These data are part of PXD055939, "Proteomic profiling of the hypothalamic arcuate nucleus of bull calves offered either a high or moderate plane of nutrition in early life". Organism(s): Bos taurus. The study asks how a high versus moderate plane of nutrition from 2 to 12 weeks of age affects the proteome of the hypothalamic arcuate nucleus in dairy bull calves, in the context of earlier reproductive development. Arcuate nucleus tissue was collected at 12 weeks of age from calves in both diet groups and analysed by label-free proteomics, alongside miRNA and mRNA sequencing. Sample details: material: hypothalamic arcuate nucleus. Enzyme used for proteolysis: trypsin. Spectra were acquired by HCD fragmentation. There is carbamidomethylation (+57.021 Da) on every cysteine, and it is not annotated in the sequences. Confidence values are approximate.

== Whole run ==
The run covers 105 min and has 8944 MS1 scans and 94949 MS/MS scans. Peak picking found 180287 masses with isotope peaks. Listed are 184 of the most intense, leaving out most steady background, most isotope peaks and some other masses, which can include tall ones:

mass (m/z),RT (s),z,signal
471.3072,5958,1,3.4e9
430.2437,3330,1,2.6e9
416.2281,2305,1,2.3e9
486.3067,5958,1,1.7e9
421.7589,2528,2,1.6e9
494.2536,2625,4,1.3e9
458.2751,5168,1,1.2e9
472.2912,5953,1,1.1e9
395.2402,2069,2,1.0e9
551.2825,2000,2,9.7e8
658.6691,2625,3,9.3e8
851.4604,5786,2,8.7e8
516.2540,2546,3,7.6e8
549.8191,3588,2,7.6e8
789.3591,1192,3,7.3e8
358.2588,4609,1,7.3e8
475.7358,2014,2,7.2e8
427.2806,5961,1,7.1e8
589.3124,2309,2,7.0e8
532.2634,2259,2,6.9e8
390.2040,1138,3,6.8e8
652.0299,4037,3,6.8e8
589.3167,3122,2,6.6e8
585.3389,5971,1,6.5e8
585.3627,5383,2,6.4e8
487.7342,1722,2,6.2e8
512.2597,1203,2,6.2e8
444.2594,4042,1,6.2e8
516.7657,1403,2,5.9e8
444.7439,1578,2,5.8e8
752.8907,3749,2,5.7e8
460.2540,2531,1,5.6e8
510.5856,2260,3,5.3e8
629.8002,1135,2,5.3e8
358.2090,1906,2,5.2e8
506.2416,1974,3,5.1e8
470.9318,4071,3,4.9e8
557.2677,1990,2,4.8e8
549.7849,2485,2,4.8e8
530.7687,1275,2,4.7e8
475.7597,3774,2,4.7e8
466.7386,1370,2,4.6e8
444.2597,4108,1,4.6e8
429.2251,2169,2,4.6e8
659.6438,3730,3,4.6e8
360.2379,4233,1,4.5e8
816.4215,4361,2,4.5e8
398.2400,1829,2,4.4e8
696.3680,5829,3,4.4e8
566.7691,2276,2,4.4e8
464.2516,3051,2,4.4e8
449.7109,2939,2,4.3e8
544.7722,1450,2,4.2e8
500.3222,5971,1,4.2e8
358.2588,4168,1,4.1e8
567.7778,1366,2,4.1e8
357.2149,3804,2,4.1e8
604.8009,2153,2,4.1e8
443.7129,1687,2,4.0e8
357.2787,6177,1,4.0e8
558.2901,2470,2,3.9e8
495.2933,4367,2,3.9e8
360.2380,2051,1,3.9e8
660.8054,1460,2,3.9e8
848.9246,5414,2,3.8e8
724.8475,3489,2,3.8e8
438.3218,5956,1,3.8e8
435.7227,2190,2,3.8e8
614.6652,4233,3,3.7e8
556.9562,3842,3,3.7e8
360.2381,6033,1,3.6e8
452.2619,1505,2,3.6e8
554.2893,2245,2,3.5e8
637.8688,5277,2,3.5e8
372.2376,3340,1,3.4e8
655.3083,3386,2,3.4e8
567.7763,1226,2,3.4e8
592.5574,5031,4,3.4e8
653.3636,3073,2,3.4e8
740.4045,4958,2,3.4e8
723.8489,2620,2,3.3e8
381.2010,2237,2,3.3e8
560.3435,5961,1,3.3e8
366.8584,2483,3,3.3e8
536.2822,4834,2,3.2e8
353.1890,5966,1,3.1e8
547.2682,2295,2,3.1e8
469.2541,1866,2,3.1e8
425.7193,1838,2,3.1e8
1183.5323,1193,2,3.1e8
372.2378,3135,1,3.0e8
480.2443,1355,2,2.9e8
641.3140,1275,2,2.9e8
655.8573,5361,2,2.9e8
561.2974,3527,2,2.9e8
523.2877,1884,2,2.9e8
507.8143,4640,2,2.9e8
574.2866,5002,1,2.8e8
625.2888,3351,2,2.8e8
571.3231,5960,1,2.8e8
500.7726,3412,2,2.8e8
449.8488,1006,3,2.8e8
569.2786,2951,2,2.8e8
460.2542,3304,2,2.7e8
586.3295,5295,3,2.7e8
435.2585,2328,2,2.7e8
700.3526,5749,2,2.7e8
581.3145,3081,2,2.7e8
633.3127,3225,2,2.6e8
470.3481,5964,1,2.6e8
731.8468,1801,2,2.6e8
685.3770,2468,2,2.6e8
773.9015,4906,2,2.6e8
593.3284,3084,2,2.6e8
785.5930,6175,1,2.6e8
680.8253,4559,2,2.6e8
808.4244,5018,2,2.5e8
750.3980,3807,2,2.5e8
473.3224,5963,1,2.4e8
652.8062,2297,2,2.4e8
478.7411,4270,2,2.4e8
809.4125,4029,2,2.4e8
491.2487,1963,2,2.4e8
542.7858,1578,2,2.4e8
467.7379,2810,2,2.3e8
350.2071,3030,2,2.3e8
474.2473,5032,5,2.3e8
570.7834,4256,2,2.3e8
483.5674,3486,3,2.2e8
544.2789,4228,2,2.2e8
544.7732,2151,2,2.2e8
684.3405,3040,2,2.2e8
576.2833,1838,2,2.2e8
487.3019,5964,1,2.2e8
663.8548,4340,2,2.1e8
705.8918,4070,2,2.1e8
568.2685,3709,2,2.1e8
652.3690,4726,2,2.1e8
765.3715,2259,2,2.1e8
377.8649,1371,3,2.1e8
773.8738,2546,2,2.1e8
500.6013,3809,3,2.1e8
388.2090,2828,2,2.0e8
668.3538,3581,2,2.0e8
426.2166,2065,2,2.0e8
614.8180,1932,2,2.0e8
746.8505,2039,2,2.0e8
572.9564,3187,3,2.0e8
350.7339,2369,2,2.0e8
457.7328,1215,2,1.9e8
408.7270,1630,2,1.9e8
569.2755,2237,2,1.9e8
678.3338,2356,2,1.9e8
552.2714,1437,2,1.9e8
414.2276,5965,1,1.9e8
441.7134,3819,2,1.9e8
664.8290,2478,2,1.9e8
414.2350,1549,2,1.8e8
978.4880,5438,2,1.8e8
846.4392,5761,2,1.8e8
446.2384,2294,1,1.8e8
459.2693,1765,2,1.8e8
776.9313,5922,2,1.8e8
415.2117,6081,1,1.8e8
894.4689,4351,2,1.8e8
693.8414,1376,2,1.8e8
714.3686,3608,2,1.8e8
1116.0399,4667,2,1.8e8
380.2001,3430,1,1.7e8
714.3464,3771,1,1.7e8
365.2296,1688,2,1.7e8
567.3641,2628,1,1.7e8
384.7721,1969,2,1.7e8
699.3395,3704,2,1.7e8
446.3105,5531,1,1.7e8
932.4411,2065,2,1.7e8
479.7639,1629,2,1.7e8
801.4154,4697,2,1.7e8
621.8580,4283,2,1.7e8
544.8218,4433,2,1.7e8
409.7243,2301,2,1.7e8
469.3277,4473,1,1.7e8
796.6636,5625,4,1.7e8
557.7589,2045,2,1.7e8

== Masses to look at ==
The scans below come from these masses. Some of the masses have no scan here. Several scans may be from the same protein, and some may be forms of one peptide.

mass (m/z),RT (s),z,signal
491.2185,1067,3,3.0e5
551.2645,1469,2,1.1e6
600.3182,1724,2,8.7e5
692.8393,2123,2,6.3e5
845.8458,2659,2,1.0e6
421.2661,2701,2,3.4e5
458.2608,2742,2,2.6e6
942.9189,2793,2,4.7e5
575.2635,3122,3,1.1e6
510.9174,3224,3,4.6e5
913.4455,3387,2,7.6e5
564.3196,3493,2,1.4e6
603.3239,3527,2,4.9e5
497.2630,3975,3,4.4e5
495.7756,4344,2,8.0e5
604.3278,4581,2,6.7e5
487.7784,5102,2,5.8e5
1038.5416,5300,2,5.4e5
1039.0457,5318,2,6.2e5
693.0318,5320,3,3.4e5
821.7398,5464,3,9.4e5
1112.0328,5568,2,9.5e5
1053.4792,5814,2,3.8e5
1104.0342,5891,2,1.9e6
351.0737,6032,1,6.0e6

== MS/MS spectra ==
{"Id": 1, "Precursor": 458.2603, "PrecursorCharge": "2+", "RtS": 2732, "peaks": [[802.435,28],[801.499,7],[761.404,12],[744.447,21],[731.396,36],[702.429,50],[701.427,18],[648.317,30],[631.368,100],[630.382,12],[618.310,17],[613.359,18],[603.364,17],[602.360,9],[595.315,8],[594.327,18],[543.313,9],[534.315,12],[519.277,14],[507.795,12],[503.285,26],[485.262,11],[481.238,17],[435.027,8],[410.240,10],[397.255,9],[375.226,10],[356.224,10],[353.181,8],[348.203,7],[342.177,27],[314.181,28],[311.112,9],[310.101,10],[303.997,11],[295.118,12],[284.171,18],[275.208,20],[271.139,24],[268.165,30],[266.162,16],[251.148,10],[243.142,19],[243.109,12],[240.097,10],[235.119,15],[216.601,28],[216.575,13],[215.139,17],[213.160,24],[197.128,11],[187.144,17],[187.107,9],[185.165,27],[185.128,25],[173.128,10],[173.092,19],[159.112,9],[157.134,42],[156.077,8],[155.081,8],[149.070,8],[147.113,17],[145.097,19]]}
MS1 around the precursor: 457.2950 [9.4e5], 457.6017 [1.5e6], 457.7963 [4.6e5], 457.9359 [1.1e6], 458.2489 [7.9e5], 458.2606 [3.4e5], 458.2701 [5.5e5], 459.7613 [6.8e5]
Annotation:
y1 +K	147.113
y3 +ID	375.226
y4 +Q	503.285
y5 +D	618.310
y6 +I	731.396
y7 +A	802.435
b2 +LA	185.128
y4-H2O++	243.142
a2	157.134
Leading candidate: LAIDQIDK (prob. 0.95)
From: Glycogen phosphorylase, liver form (PYGL, Q0VCM4)

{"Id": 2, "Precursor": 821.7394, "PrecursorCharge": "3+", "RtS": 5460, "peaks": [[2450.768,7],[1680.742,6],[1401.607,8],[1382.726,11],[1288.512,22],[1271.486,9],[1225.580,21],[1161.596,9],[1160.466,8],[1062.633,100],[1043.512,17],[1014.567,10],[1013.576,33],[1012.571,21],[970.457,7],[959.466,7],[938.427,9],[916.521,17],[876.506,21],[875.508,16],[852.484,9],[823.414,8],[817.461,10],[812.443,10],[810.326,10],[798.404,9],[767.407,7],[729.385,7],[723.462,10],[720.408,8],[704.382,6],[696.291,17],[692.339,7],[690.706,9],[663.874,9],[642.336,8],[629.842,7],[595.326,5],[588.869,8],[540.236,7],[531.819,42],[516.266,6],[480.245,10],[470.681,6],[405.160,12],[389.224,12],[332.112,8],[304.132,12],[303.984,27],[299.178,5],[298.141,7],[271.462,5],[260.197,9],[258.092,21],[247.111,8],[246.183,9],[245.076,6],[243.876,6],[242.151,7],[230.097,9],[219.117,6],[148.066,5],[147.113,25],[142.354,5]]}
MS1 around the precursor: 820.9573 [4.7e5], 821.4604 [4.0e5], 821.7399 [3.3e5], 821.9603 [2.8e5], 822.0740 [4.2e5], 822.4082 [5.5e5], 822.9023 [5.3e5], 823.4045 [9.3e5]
Annotation:
y1 +K	147.113
y2 +V	246.183
y6	723.462
y7 +E	852.484
y9 +PI	1062.633
y9++	531.819
b2 +PC	258.092
b3 +F	405.160
b5 +YQ	696.291
b6 +N	810.326
b10	1288.512
b10-NH3	1271.486
a2	230.097
internal SDE	332.112
Leading candidate: PCFYQNFSDEIPIEHQVLVK (prob. 0.99)
From: Secretory carrier-associated membrane protein 4 (SCAMP4, Q58DF6)

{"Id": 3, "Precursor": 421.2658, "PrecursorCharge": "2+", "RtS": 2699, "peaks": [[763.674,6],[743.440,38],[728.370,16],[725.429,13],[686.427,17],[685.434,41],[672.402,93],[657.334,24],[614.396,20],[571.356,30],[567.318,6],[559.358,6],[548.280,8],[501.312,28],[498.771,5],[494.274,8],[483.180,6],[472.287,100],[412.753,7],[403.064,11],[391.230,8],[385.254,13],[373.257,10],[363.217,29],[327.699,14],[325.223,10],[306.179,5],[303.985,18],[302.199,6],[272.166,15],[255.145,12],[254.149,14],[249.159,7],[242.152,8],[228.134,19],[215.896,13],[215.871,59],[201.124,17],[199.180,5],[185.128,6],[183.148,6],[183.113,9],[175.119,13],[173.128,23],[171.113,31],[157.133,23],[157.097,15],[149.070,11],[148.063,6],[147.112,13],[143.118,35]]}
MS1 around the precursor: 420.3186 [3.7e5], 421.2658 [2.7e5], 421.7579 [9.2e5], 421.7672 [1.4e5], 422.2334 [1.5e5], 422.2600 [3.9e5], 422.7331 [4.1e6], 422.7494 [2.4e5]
Annotation:
y1 +R	175.119
y3 +VV	373.257
y4 +Q	501.312
y5 +L	614.396
y6 +A	685.434
b2 +GV	157.097
b3 +A	228.134
precursor-NH3++	412.753
Leading candidate: GVALQVVR (prob. 0.98)
From: Neuropilin (NRP2, E1BEL6)
Looks chimeric with: VATVSLPR [z=2] - b2 171.113, y3 385.254, y4 472.287, y5 571.356, y6 672.402, y7 743.440

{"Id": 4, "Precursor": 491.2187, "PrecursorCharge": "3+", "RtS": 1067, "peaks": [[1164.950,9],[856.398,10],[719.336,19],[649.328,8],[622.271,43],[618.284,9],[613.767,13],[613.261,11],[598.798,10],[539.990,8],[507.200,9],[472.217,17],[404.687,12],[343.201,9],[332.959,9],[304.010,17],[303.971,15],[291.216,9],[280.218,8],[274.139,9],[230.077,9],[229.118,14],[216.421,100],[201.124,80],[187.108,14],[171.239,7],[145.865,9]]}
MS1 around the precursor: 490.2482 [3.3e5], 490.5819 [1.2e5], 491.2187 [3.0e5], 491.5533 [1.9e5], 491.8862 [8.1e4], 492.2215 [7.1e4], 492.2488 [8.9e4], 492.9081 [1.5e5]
Annotation:
y6	618.284
y7 +T	719.336
y8 +H	856.398
y9++ +S	472.217
y12++ +NDA	622.271
b2 +DI	229.118
y12-H2O++	613.261
y12-NH3++	613.767
a2	201.124
internal ND	230.077
Leading candidate: DINDASHTEGAEGR (prob. 0.90)
From: LRR binding FLII interacting protein 1 (LRRFIP1, A0A3Q1MHP5)

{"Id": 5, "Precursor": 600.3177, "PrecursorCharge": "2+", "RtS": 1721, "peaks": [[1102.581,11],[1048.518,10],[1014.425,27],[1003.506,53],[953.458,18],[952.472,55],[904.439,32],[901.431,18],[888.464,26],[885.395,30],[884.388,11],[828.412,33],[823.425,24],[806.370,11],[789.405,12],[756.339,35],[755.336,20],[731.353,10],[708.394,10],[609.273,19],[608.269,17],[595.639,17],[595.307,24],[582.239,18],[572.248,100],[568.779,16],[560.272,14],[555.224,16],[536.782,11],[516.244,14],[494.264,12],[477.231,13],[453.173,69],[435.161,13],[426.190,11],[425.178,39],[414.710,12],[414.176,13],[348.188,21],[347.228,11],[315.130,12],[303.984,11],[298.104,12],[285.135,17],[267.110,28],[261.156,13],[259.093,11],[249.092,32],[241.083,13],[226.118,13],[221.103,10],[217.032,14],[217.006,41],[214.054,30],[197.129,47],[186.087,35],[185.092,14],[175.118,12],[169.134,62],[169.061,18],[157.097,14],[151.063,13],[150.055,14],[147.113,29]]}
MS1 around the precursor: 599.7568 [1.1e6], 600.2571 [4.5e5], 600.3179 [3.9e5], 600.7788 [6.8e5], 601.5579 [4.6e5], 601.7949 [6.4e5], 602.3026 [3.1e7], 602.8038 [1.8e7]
Annotation:
y1 +K	147.113
y3 +VT	347.228
y7	789.405
y8 +D	904.439
y9 +V	1003.506
y10 +V	1102.581
b2 +PV	197.129
b9	952.472
a2	169.134
internal DAQ	315.130
Leading candidate: PVVDAQNEVTK (prob. 0.99)
From: LRR binding FLII interacting protein 1 (LRRFIP1, A0A3Q1MHP5)

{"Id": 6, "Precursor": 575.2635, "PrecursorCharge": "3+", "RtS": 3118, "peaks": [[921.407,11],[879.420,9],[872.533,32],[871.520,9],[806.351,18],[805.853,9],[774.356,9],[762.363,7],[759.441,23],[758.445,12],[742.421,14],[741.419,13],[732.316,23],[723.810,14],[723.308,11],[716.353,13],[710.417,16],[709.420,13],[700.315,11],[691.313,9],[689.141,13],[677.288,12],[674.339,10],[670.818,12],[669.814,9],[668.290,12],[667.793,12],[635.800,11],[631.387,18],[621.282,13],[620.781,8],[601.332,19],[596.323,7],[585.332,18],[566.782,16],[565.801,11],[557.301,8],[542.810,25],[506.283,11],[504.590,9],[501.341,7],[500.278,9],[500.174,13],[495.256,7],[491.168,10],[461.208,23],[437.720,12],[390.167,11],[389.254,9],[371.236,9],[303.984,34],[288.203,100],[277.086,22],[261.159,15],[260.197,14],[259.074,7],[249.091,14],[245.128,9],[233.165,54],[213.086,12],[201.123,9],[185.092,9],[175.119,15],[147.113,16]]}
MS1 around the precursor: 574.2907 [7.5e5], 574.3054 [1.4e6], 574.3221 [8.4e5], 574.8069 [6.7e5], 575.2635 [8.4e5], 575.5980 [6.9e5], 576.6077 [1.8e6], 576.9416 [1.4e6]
Annotation:
y1 +R	175.119
y2 +I	288.203
y4 +PD	500.278
y5 +T	601.332
y6 +D	716.353
y7 +Y	879.420
y11++	667.793
y12++ +E	732.316
y13++ +F	805.853
b2 +LF	261.159
y12-CH4SO++	700.315
y12-H2O++	723.308
y12-NH3++	723.810
a2	233.165
y11++ isotope	668.290
y13++ isotope	806.351
Leading candidate: LFEGNM[Oxidation]HYDTPDIR (prob. 0.99)
From: Neuropilin (NRP2, E1BEL6)
Looks chimeric with: M[Oxidation]ELQEIQLK [z=2] - y1 147.113, y2 260.197, b2 277.086, b3 390.167, y4 501.341, y6 758.445, y7 871.520

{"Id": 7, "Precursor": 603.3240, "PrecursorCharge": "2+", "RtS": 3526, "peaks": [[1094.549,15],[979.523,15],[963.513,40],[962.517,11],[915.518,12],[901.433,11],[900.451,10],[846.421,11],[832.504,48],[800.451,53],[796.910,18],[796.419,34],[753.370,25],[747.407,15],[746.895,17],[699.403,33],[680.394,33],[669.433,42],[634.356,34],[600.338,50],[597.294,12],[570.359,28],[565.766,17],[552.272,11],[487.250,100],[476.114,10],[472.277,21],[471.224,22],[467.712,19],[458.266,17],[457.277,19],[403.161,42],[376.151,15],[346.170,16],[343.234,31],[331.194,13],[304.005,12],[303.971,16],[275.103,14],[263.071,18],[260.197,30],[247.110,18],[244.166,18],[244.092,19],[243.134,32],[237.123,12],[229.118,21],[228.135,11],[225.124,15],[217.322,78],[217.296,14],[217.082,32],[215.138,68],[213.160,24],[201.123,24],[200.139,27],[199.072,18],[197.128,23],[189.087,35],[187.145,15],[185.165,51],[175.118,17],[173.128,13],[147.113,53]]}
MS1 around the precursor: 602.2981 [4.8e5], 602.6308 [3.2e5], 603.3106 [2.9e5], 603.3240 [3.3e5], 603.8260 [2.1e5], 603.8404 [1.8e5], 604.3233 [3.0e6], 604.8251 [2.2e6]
Annotation:
y1 +K	147.113
y5	487.250
y6 +L	600.338
y7 +V	699.403
y8 +T	800.451
y9 +Y	963.513
b2 +EL	243.134
b2-H2O	225.124
a2	215.138
internal GGE	244.092
Leading candidate: ELYTVLPGGEK (prob. 0.99)
From: F-box/LRR-repeat protein 16 (FBXL16, A5PKK2)
Looks chimeric with: LDM[Oxidation]YVLNPVK [z=2] - b2 229.118, y3 343.234, b3 376.151, y4 457.277, y5 570.359, y6 669.433, y8 979.523, y9 1094.549

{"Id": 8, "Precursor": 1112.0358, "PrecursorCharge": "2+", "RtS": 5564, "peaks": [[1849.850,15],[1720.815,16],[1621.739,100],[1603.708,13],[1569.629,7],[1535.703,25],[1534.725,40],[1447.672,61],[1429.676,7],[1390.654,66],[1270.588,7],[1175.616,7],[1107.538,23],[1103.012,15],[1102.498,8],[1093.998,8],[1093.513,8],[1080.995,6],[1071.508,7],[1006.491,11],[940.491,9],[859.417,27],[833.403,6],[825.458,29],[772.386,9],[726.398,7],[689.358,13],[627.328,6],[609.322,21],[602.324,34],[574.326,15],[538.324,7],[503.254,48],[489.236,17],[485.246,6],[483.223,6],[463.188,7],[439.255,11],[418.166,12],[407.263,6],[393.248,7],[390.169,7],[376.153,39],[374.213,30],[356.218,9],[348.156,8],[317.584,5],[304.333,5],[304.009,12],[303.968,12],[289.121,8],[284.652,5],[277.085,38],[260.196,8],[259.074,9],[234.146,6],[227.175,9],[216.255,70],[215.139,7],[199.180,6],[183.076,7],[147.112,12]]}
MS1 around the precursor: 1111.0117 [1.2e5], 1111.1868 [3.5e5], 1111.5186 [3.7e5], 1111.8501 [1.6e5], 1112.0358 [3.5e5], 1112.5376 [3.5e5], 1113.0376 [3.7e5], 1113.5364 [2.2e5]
Annotation:
y1 +K	147.112
y2 +L	260.196
y3 +F	407.263
y5 +SD	609.322
y6 +Y	772.386
y7 +S	859.417
y8 +F	1006.491
y9 +T	1107.538
y12 +PGE	1390.654
y13 +G	1447.672
y14 +S	1534.725
y15 +S	1621.739
y16 +V	1720.815
y17 +E	1849.850
b2 +LI	227.175
b3 +M[Oxidation]	374.213
b4 +E	503.254
b5 +V	602.324
b6 +S	689.358
b8 +SG	833.403
y13-H2O	1429.676
y15-H2O	1603.708
b4-CH4SO	439.255
b4-H2O	485.246
b5-CH4SO	538.324
a2	199.180
a5	574.326
precursor-H2O++	1103.012
internal M[Oxidation]E-H2O	259.074
internal M[Oxidation]E	277.085
internal M[Oxidation]EV	376.153
internal IM[Oxidation]E	390.169
internal M[Oxidation]EVS	463.188
internal IM[Oxidation]EV	489.236
Leading candidate: LIM[Oxidation]EVSSGPGETFSYSDFLK (prob. 0.99)
From: Allograft inflammatory factor 1 (AIF1, Q9BDK2)

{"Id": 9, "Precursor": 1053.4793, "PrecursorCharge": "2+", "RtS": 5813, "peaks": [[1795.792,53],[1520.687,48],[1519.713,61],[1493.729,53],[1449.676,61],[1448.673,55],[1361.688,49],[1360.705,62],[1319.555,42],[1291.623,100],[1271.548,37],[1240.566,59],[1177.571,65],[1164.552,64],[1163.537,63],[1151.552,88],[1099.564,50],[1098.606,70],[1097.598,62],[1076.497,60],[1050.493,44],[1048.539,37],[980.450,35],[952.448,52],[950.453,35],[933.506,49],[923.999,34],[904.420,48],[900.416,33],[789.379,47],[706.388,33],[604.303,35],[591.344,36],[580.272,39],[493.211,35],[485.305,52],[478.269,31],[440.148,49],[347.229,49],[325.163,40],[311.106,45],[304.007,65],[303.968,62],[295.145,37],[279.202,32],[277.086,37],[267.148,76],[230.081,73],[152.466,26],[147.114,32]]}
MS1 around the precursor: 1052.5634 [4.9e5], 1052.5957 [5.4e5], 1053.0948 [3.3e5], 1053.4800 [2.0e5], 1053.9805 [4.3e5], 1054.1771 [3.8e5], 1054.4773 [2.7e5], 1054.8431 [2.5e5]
Annotation:
y1 +K	147.114
y3 +SL	347.229
y4 +M	478.269
y5 +I	591.344
y6 +D	706.388
y9 +GGI	933.506
y10 +D	1048.539
y11 +E	1177.571
y12 +N	1291.623
y14 +DL	1519.713
b2 +YM[Oxidation]	311.106
b3 +E	440.148
Leading candidate: YM[Oxidation]EFDLNEDGGIDIMSLK (prob. 0.99)
From: Allograft inflammatory factor 1 (AIF1, Q9BDK2)

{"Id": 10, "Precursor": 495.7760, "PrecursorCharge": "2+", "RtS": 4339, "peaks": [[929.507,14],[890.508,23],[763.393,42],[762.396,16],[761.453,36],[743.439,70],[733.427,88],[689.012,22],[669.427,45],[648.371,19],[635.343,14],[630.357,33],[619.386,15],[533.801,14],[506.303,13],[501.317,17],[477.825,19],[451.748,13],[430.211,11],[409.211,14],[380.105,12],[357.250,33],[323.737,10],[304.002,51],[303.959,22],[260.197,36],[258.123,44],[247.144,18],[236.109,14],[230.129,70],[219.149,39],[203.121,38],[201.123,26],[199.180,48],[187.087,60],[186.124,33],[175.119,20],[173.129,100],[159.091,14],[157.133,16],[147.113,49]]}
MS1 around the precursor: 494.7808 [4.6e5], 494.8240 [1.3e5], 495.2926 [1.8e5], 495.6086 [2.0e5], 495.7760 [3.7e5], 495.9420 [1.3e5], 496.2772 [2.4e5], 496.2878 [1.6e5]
Annotation:
y1 +K	147.113
y2 +L	260.197
y4 +M[Oxidation]V	506.303
y5 +I	619.386
y6 +N	733.427
b2 +AW	258.123
y6-CH4SO	669.427
y7-NH3++	451.748
a2	230.129
W immonium	159.091
Leading candidate: AWNIM[Oxidation]VLK (prob. 0.99)
From: Glycogen phosphorylase, liver form (PYGL, Q0VCM4)
Looks chimeric with: VFLENVIR [z=2] - y1 175.119, b2 247.144, y4 501.317, y5 630.357, y6 743.439, y7 890.508

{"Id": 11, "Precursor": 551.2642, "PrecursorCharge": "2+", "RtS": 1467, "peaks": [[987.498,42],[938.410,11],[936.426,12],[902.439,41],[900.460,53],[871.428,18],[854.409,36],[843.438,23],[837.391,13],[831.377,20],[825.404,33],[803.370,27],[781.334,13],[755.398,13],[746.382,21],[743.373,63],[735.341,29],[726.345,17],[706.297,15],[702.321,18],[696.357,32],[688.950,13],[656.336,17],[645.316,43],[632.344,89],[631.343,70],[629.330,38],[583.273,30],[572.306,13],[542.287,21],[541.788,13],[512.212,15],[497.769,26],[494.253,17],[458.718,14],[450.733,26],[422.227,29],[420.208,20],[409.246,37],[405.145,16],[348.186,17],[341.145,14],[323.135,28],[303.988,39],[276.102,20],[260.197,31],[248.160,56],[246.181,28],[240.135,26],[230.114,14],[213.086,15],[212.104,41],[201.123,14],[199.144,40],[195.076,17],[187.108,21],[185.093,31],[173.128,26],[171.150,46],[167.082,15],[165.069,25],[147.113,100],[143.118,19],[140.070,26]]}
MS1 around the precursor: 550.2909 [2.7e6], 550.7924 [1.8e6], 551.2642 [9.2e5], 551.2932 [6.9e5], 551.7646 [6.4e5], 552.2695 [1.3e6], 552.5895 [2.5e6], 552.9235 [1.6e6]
Annotation:
y1 +K	147.113
y2 +V	246.181
y3 +Y	409.246
y4 +Y	572.306
y5 +G	629.330
y6 +N	743.373
y7 +Q	871.428
y6-NH3	726.345
y7-NH3	854.409
b2-H2O	213.086
b3-H2O	341.145
b5-H2O	512.212
Leading candidate: ETQNGYYVK (prob. 0.99)
From: Neuropilin (NRP2, E1BEL6)
Looks chimeric with: M[Oxidation]QELYGDTK [z=2] - y2 248.160, b2 276.102, b3 405.145, y4 420.208, y5 583.273, y6 696.357, y7 825.404

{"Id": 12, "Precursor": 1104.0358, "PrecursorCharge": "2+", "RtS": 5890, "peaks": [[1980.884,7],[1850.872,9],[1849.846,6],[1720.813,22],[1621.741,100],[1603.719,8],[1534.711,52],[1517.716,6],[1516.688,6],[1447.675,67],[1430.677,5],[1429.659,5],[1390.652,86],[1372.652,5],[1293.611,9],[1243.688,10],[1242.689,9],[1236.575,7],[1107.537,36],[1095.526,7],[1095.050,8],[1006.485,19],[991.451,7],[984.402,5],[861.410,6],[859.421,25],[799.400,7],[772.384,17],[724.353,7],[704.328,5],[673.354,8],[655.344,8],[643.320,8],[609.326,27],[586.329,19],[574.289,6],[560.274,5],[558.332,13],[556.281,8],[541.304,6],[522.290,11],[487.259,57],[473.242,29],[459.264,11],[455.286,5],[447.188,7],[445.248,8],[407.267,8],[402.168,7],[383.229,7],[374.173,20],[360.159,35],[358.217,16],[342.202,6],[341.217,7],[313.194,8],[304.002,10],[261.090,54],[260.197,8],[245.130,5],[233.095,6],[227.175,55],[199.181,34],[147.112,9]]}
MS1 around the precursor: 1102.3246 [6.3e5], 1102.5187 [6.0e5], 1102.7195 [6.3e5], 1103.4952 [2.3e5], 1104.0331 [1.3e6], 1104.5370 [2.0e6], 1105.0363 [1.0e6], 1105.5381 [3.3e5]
Compared with scan 8, the neutral mass is about 16.00 Da lighter. Shared peaks include scan 8's y8, y9, y12, y13, y14, y15, y16 and y17. Shifted by that mass: scan 8's b3 to 358.217, b4 to 487.259, b5 to 586.329, b6 to 673.354.
Annotation:
y1 +K	147.112
y2 +L	260.197
y3 +F	407.267
y4 +D	522.290
y5 +S	609.326
y6 +Y	772.384
y7 +S	859.421
y8 +F	1006.485
y9 +T	1107.537
y10 +E	1236.575
y11 +G	1293.611
y12 +P	1390.652
y13 +G	1447.675
y13++	724.353
y14 +S	1534.711
y15 +S	1621.741
y16 +V	1720.813
y17 +E	1849.846
y18 +M	1980.884
b2 +LI	227.175
b3 +M	358.217
b4 +E	487.259
b5 +V	586.329
b6 +S	673.354
y12-H2O	1372.652
y13-H2O	1429.659
y14-H2O	1516.688
y15-H2O	1603.719
b6-H2O	655.344
b8-H2O	799.400
a2	199.181
a4	459.264
a5	558.332
precursor-NH3++	1095.526
internal ME-CO	233.095
internal IM	245.130
internal ME	261.090
internal MEV	360.159
internal IME	374.173
internal MEVS	447.188
internal IMEV	473.242
Leading candidate: LIMEVSSGPGETFSYSDFLK (prob. 0.99)
From: Allograft inflammatory factor 1 (AIF1, Q9BDK2)

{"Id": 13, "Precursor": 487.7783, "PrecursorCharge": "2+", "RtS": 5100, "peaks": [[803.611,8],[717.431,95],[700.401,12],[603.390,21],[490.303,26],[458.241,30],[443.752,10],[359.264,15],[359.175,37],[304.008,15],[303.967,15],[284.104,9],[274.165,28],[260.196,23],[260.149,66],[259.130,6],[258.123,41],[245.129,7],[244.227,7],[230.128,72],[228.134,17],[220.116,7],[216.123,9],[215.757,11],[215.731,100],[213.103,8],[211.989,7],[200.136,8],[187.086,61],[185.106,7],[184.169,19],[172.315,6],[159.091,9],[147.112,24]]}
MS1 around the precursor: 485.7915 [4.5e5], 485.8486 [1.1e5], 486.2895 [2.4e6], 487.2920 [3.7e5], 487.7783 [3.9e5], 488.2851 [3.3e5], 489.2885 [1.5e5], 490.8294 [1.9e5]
Compared with scan 10, this peptide measures about 16.00 Da lighter. Recurring here: scan 10's b2, y1 and y2. Shifted by that mass: that scan's y4 to 490.303, y5 to 603.390, y6 to 717.431.
Annotation:
y1 +K	147.112
y2 +L	260.196
y3 +V	359.264
y4 +M	490.303
y5 +I	603.390
y6 +N	717.431
b2 +AW	258.123
y6-NH3	700.401
a2	230.128
internal NI	228.134
internal IM	245.129
internal NIM	359.175
internal NIMV	458.241
W immonium	159.091
Leading candidate: AWNIMVLK (prob. 0.99)
From: Glycogen phosphorylase, liver form (PYGL, Q0VCM4)

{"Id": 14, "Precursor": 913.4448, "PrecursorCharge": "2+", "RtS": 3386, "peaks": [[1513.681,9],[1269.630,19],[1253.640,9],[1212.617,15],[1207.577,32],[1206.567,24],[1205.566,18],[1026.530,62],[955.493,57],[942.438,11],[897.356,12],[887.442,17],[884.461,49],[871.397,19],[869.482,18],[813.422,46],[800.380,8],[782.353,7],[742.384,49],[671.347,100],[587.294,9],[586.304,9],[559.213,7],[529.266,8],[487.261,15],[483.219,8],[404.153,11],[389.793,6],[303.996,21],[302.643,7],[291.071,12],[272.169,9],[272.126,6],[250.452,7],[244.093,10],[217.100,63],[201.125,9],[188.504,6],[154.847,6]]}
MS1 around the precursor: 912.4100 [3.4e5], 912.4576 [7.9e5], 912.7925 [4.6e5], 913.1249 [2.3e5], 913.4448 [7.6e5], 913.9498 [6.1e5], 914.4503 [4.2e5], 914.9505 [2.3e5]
Annotation:
y5	487.261
y7 +PS	671.347
y8 +A	742.384
y9 +A	813.422
y10 +A	884.461
y11 +A	955.493
y12 +A	1026.530
y13 +W	1212.617
y14 +G	1269.630
y16 +DE	1513.681
b8	871.397
b9 +A	942.438
b7-H2O	782.353
internal QD	244.093
Leading candidate: ALQDEGWAAAAAPSPGSAR (prob. 0.99)
From: CDC42 effector protein 4 (CDC42EP4, A0A3Q1LHS7)

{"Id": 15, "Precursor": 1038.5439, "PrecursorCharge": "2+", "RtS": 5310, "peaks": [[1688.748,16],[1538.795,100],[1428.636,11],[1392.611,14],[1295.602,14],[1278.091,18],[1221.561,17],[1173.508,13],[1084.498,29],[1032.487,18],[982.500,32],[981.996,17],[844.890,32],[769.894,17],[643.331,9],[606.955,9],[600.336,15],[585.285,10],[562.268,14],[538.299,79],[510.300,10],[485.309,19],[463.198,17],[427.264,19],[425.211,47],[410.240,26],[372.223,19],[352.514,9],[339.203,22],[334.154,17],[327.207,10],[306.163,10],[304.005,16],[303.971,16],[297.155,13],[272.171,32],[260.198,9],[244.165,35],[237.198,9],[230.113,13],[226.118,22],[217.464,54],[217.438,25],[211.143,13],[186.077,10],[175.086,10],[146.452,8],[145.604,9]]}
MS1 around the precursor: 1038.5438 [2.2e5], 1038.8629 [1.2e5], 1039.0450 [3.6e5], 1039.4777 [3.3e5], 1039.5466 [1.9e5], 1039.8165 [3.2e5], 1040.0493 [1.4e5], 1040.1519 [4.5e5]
Annotation:
y2 +PK	244.165
y4 +GA	372.223
y5 +L	485.309
y6 +D	600.336
y14	1538.795
y14++	769.894
y18++	981.996
b2 +IP	211.143
b3 +Q	339.203
b4 +A	410.240
b5 +Q	538.299
a5	510.300
internal GAP	226.118
internal PQA	297.155
internal PQAQ	425.211
y18++ isotope	982.500
Leading candidate: IPQAQPGEEWLQVDLGAPK (prob. 0.99)
From: Neuropilin (NRP2, E1BEL6)

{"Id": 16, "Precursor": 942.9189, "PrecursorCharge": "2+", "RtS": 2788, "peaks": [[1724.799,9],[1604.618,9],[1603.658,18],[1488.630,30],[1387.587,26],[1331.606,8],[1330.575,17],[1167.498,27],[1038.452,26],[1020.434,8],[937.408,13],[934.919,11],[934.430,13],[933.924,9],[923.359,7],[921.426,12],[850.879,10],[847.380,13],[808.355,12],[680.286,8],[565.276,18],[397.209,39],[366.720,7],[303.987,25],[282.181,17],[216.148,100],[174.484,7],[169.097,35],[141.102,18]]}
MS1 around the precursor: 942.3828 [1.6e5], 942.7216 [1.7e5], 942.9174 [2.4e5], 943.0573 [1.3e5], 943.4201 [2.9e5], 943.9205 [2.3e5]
Annotation:
y5	565.276
y7 +QD	808.355
y8 +E	937.408
y9 +T	1038.452
y10 +E	1167.498
y11 +Y	1330.575
y12 +G	1387.587
y13 +T	1488.630
y14 +D	1603.658
b2 +PA	169.097
b3 +L	282.181
b4 +D	397.209
b8	847.380
y9-H2O	1020.434
a2	141.102
precursor-H2O++	933.924
precursor-H2O++ isotope	934.430
Leading candidate: PALDTGYETEQDTMASR (prob. 0.99)
From: Semaphorin-4D (SEMA4D, A0A3Q1LQU8)

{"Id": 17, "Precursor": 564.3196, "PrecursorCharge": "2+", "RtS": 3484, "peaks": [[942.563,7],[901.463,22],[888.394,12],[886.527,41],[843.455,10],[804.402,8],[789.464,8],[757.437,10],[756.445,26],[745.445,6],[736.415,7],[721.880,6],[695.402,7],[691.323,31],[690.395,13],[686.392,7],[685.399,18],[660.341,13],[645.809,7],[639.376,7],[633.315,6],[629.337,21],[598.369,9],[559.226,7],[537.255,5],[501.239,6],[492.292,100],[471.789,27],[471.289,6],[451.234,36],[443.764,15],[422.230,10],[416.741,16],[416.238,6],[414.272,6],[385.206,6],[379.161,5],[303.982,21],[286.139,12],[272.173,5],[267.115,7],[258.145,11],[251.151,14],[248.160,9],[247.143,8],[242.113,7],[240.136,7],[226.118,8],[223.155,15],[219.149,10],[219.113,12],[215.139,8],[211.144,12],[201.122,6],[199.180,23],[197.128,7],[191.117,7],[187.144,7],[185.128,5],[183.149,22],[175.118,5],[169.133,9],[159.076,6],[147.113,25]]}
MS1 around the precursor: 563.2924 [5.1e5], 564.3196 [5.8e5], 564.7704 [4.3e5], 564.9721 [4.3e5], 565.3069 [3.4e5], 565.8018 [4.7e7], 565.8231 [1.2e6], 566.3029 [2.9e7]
Annotation:
y1 +K	147.113
y6	691.323
y7 +I	804.402
y8 +P	901.463
y8++	451.234
b6	639.376
a2	199.180
Leading candidate: LIPISDINDK (prob. 0.99)
From: Amidophosphoribosyltransferase (PPAT, A0AAA9T338)

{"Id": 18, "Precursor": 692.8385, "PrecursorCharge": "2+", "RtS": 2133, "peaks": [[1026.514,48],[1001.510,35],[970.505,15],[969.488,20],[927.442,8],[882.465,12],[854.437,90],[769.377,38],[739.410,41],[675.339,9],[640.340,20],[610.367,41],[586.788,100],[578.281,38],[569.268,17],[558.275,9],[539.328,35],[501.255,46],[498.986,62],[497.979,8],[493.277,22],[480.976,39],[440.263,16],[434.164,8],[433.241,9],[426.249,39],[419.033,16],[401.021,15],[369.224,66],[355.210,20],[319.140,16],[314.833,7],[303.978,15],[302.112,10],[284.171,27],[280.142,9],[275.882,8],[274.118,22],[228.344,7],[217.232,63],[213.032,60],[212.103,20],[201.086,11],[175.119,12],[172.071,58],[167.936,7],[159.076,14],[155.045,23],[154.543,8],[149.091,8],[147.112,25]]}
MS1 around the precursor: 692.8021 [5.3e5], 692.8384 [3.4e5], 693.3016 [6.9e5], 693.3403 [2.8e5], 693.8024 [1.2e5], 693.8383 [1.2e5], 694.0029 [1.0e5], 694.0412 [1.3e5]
Annotation:
y1 +R	175.119
y3 +PP	369.224
y4 +A	440.263
y6 +EA	640.340
y7 +E	769.377
y8 +L	882.465
y9 +S	969.488
y10 +G	1026.514
y11++ +E	578.281
b2 +AS	159.076
b3-H2O	212.103
Leading candidate: ASAEGSLEEAAPPR (prob. 0.99)
From: CDC42 effector protein 4 (CDC42EP4, A0A3Q1LHS7)

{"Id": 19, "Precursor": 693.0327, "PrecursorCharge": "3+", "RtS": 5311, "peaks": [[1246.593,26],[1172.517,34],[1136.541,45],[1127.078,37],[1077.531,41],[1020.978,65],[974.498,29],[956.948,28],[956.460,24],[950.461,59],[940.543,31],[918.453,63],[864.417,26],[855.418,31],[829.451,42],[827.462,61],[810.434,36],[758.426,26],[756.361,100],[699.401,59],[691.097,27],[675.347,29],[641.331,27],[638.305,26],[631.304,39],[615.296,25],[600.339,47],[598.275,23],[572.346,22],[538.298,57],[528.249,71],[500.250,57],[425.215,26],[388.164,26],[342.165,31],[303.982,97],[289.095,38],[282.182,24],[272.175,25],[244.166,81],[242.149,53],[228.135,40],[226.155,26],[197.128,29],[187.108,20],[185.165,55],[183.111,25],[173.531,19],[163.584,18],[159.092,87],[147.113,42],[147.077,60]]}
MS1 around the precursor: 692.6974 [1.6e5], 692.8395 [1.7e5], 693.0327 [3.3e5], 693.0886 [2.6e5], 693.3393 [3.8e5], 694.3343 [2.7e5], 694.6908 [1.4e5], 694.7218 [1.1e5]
Annotation:
y1 +K	147.113
y2 +P	244.166
y6	600.339
y7 +V	699.401
y8 +Q	827.462
y9 +L	940.543
b5	538.298
b9	950.461
b10 +W	1136.541
y2-H2O	226.155
y8-NH3	810.434
b7-NH3	675.347
internal LGA	242.149
internal PQAQ	425.215
W immonium	159.092
Leading candidate: IPQAQPGEEWLQVDLGAPK at M+1 (prob. 0.90)
From: Neuropilin (NRP2, E1BEL6)

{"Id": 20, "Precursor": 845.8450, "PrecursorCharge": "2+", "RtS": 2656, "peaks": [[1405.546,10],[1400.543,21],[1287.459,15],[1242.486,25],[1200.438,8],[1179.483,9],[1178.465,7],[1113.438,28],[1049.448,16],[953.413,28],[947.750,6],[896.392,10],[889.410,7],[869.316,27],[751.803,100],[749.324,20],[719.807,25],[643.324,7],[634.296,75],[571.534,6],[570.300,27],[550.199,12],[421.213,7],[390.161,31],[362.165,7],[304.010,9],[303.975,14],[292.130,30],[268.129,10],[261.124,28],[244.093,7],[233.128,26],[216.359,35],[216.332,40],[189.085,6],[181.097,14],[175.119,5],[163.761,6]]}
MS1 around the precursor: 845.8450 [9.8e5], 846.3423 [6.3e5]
Annotation:
y1 +R	175.119
y6	634.296
y7 +D	749.324
y8 +F	896.392
y9 +G	953.413
y10 +C	1113.438
y11 +E	1242.486
y12 +Y	1405.546
y13++ +P	751.803
b2 +TS	189.085
y6-CH4SO	570.300
y9-CH4SO	889.410
y10-CH4SO	1049.448
y13-CH4SO++	719.807
b3-H2O	268.129
internal PY-CO	233.128
internal PY	261.124
internal PYEC	550.199
Leading candidate: TSPYECGFDPM[Oxidation]GSAR (prob. 0.99)
From: NADH-ubiquinone oxidoreductase chain 3 (MT-ND3, P03898)

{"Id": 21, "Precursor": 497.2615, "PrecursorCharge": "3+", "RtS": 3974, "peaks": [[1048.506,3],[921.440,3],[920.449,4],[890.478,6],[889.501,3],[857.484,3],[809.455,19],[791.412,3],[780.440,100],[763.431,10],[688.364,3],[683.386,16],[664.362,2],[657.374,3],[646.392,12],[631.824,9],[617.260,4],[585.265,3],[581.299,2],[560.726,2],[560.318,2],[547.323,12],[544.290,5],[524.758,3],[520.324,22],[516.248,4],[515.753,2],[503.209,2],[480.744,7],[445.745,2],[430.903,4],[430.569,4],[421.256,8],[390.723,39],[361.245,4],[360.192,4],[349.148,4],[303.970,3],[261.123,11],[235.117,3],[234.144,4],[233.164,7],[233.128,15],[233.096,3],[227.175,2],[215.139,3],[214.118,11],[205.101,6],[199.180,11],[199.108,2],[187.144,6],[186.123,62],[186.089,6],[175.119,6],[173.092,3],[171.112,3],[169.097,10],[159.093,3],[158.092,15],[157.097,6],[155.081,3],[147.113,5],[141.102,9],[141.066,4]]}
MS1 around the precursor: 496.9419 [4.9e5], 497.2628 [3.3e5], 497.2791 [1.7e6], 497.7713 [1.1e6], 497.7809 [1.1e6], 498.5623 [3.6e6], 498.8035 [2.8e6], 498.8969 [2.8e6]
Annotation:
y1 +K	147.113
y4 +IM[Oxidation]H	544.290
y5 +L	657.374
y7 +SL	857.484
y11+++	430.569
a2	173.092
y11+++ isotope	430.903
Leading candidate: EAPTAYSLLIM[Oxidation]HK (prob. 0.90)
From: Amidophosphoribosyltransferase (PPAT, A0AAA9T338)
Looks chimeric with: NVPYVFVR [z=2] - y1 175.119, b2 214.118, y3 421.256, y4 520.324, y5 683.386, y6 780.440

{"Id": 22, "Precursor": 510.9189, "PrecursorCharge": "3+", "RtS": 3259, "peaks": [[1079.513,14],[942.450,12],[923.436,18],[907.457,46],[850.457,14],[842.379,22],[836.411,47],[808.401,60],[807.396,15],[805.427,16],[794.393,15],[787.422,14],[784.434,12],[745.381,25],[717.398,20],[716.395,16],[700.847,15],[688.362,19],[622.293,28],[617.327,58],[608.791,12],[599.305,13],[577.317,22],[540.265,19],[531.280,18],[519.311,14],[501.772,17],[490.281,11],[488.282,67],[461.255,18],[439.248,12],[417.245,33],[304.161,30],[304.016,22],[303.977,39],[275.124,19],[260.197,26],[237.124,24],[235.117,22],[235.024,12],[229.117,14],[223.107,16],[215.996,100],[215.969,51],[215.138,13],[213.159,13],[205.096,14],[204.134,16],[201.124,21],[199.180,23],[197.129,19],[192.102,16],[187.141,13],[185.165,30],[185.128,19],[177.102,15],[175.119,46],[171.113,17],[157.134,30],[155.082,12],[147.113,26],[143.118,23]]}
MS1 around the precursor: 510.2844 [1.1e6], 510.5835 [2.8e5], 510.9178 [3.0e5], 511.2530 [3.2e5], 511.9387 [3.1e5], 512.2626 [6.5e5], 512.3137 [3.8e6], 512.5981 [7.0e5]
Annotation: no ion series assigned
Leading candidate: no confident match
Seems to contain ions of: VGGHAAEYGAEALER [z=3] - y1 175.119, y2 304.161, y3 417.245, y4 488.282, y5 617.327, b7 622.293, y6 688.362, y7 745.381, b9 842.379

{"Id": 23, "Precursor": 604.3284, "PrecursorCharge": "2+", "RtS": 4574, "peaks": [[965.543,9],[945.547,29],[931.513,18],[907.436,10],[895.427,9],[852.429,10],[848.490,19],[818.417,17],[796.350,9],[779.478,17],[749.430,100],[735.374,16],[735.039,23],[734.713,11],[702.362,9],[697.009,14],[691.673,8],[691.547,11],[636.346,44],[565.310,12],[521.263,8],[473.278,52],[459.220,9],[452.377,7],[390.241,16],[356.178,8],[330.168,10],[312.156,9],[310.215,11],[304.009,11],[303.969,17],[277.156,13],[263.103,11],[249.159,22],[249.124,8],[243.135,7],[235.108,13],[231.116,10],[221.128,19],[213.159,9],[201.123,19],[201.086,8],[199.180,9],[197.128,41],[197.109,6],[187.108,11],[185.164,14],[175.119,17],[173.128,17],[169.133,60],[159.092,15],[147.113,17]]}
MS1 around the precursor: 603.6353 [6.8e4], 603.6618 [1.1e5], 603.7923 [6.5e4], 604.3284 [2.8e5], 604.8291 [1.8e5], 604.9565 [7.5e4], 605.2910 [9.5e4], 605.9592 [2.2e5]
Annotation:
y1 +R	175.119
y4 +QYV	565.310
y5 +A	636.346
y6 +L	749.430
y7 +V	848.490
y8 +P	945.547
y8++	473.278
b2 +FD	263.103
b4 +PV	459.220
a2	235.108
internal PVL	310.215
internal DPV	312.156
Leading candidate: FDPVLAQYVR (prob. 0.99)
From: Neuropilin (NRP2, E1BEL6)

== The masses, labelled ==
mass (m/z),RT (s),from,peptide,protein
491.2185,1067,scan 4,DINDASHTEGAEGR,LRRFIP1
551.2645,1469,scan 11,ETQNGYYVK,NRP2
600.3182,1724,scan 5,PVVDAQNEVTK,LRRFIP1
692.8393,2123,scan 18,ASAEGSLEEAAPPR,CDC42EP4
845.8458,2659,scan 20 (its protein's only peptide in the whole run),TSPYECGFDPM[Oxidation]GSAR,MT-ND3 (rests on one peptide)
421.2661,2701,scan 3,GVALQVVR,NRP2
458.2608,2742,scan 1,LAIDQIDK,PYGL
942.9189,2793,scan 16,PALDTGYETEQDTMASR,SEMA4D
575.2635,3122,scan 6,LFEGNM[Oxidation]HYDTPDIR,NRP2
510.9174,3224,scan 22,unlabelled,-
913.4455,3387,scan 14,ALQDEGWAAAAAPSPGSAR,CDC42EP4
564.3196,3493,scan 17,LIPISDINDK,PPAT
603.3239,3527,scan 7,ELYTVLPGGEK,FBXL16
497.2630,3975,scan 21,EAPTAYSLLIM[Oxidation]HK,PPAT
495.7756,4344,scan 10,AWNIM[Oxidation]VLK,PYGL
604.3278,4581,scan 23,FDPVLAQYVR,NRP2
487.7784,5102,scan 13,AWNIMVLK,PYGL
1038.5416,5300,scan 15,IPQAQPGEEWLQVDLGAPK,NRP2
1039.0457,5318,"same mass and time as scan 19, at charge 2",IPQAQPGEEWLQVDLGAPK at M+1,NRP2
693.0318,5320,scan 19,IPQAQPGEEWLQVDLGAPK at M+1,NRP2
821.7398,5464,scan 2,PCFYQNFSDEIPIEHQVLVK,SCAMP4
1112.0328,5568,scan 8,LIM[Oxidation]EVSSGPGETFSYSDFLK,AIF1
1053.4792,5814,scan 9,YM[Oxidation]EFDLNEDGGIDIMSLK,AIF1
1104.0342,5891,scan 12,LIMEVSSGPGETFSYSDFLK,AIF1
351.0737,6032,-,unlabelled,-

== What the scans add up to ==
- Scans 1, 10 and 13: 2 peptides of Glycogen phosphorylase, liver form (PYGL, Q0VCM4). These scans cover residues 741-748 and 797-804 of its 851 residues.
- Scans 3, 6, 11, 15, 19 and 23: 5 peptides of Neuropilin (NRP2, E1BEL6). These scans cover residues 351-359, 478-496, 548-561, 563-572 and 727-734 of its 931 residues.
- Scans 4 and 5: 2 peptides of LRR binding FLII interacting protein 1 (LRRFIP1, A0A3Q1MHP5). These scans cover residues 904-914 and 1016-1029 of its 1086 residues.
- Scans 8, 9 and 12: 2 peptides of Allograft inflammatory factor 1 (AIF1, Q9BDK2). These scans cover residues 54-71 and 89-108 of its 147 residues.
- Scans 14 and 18: 2 peptides of CDC42 effector protein 4 (CDC42EP4, A0A3Q1LHS7). These scans cover residues 149-162 and 269-287 of its 369 residues.
- Scans 17 and 21: 2 peptides of Amidophosphoribosyltransferase (PPAT, A0AAA9T338). These scans cover residues 189-201 and 221-230 of its 549 residues.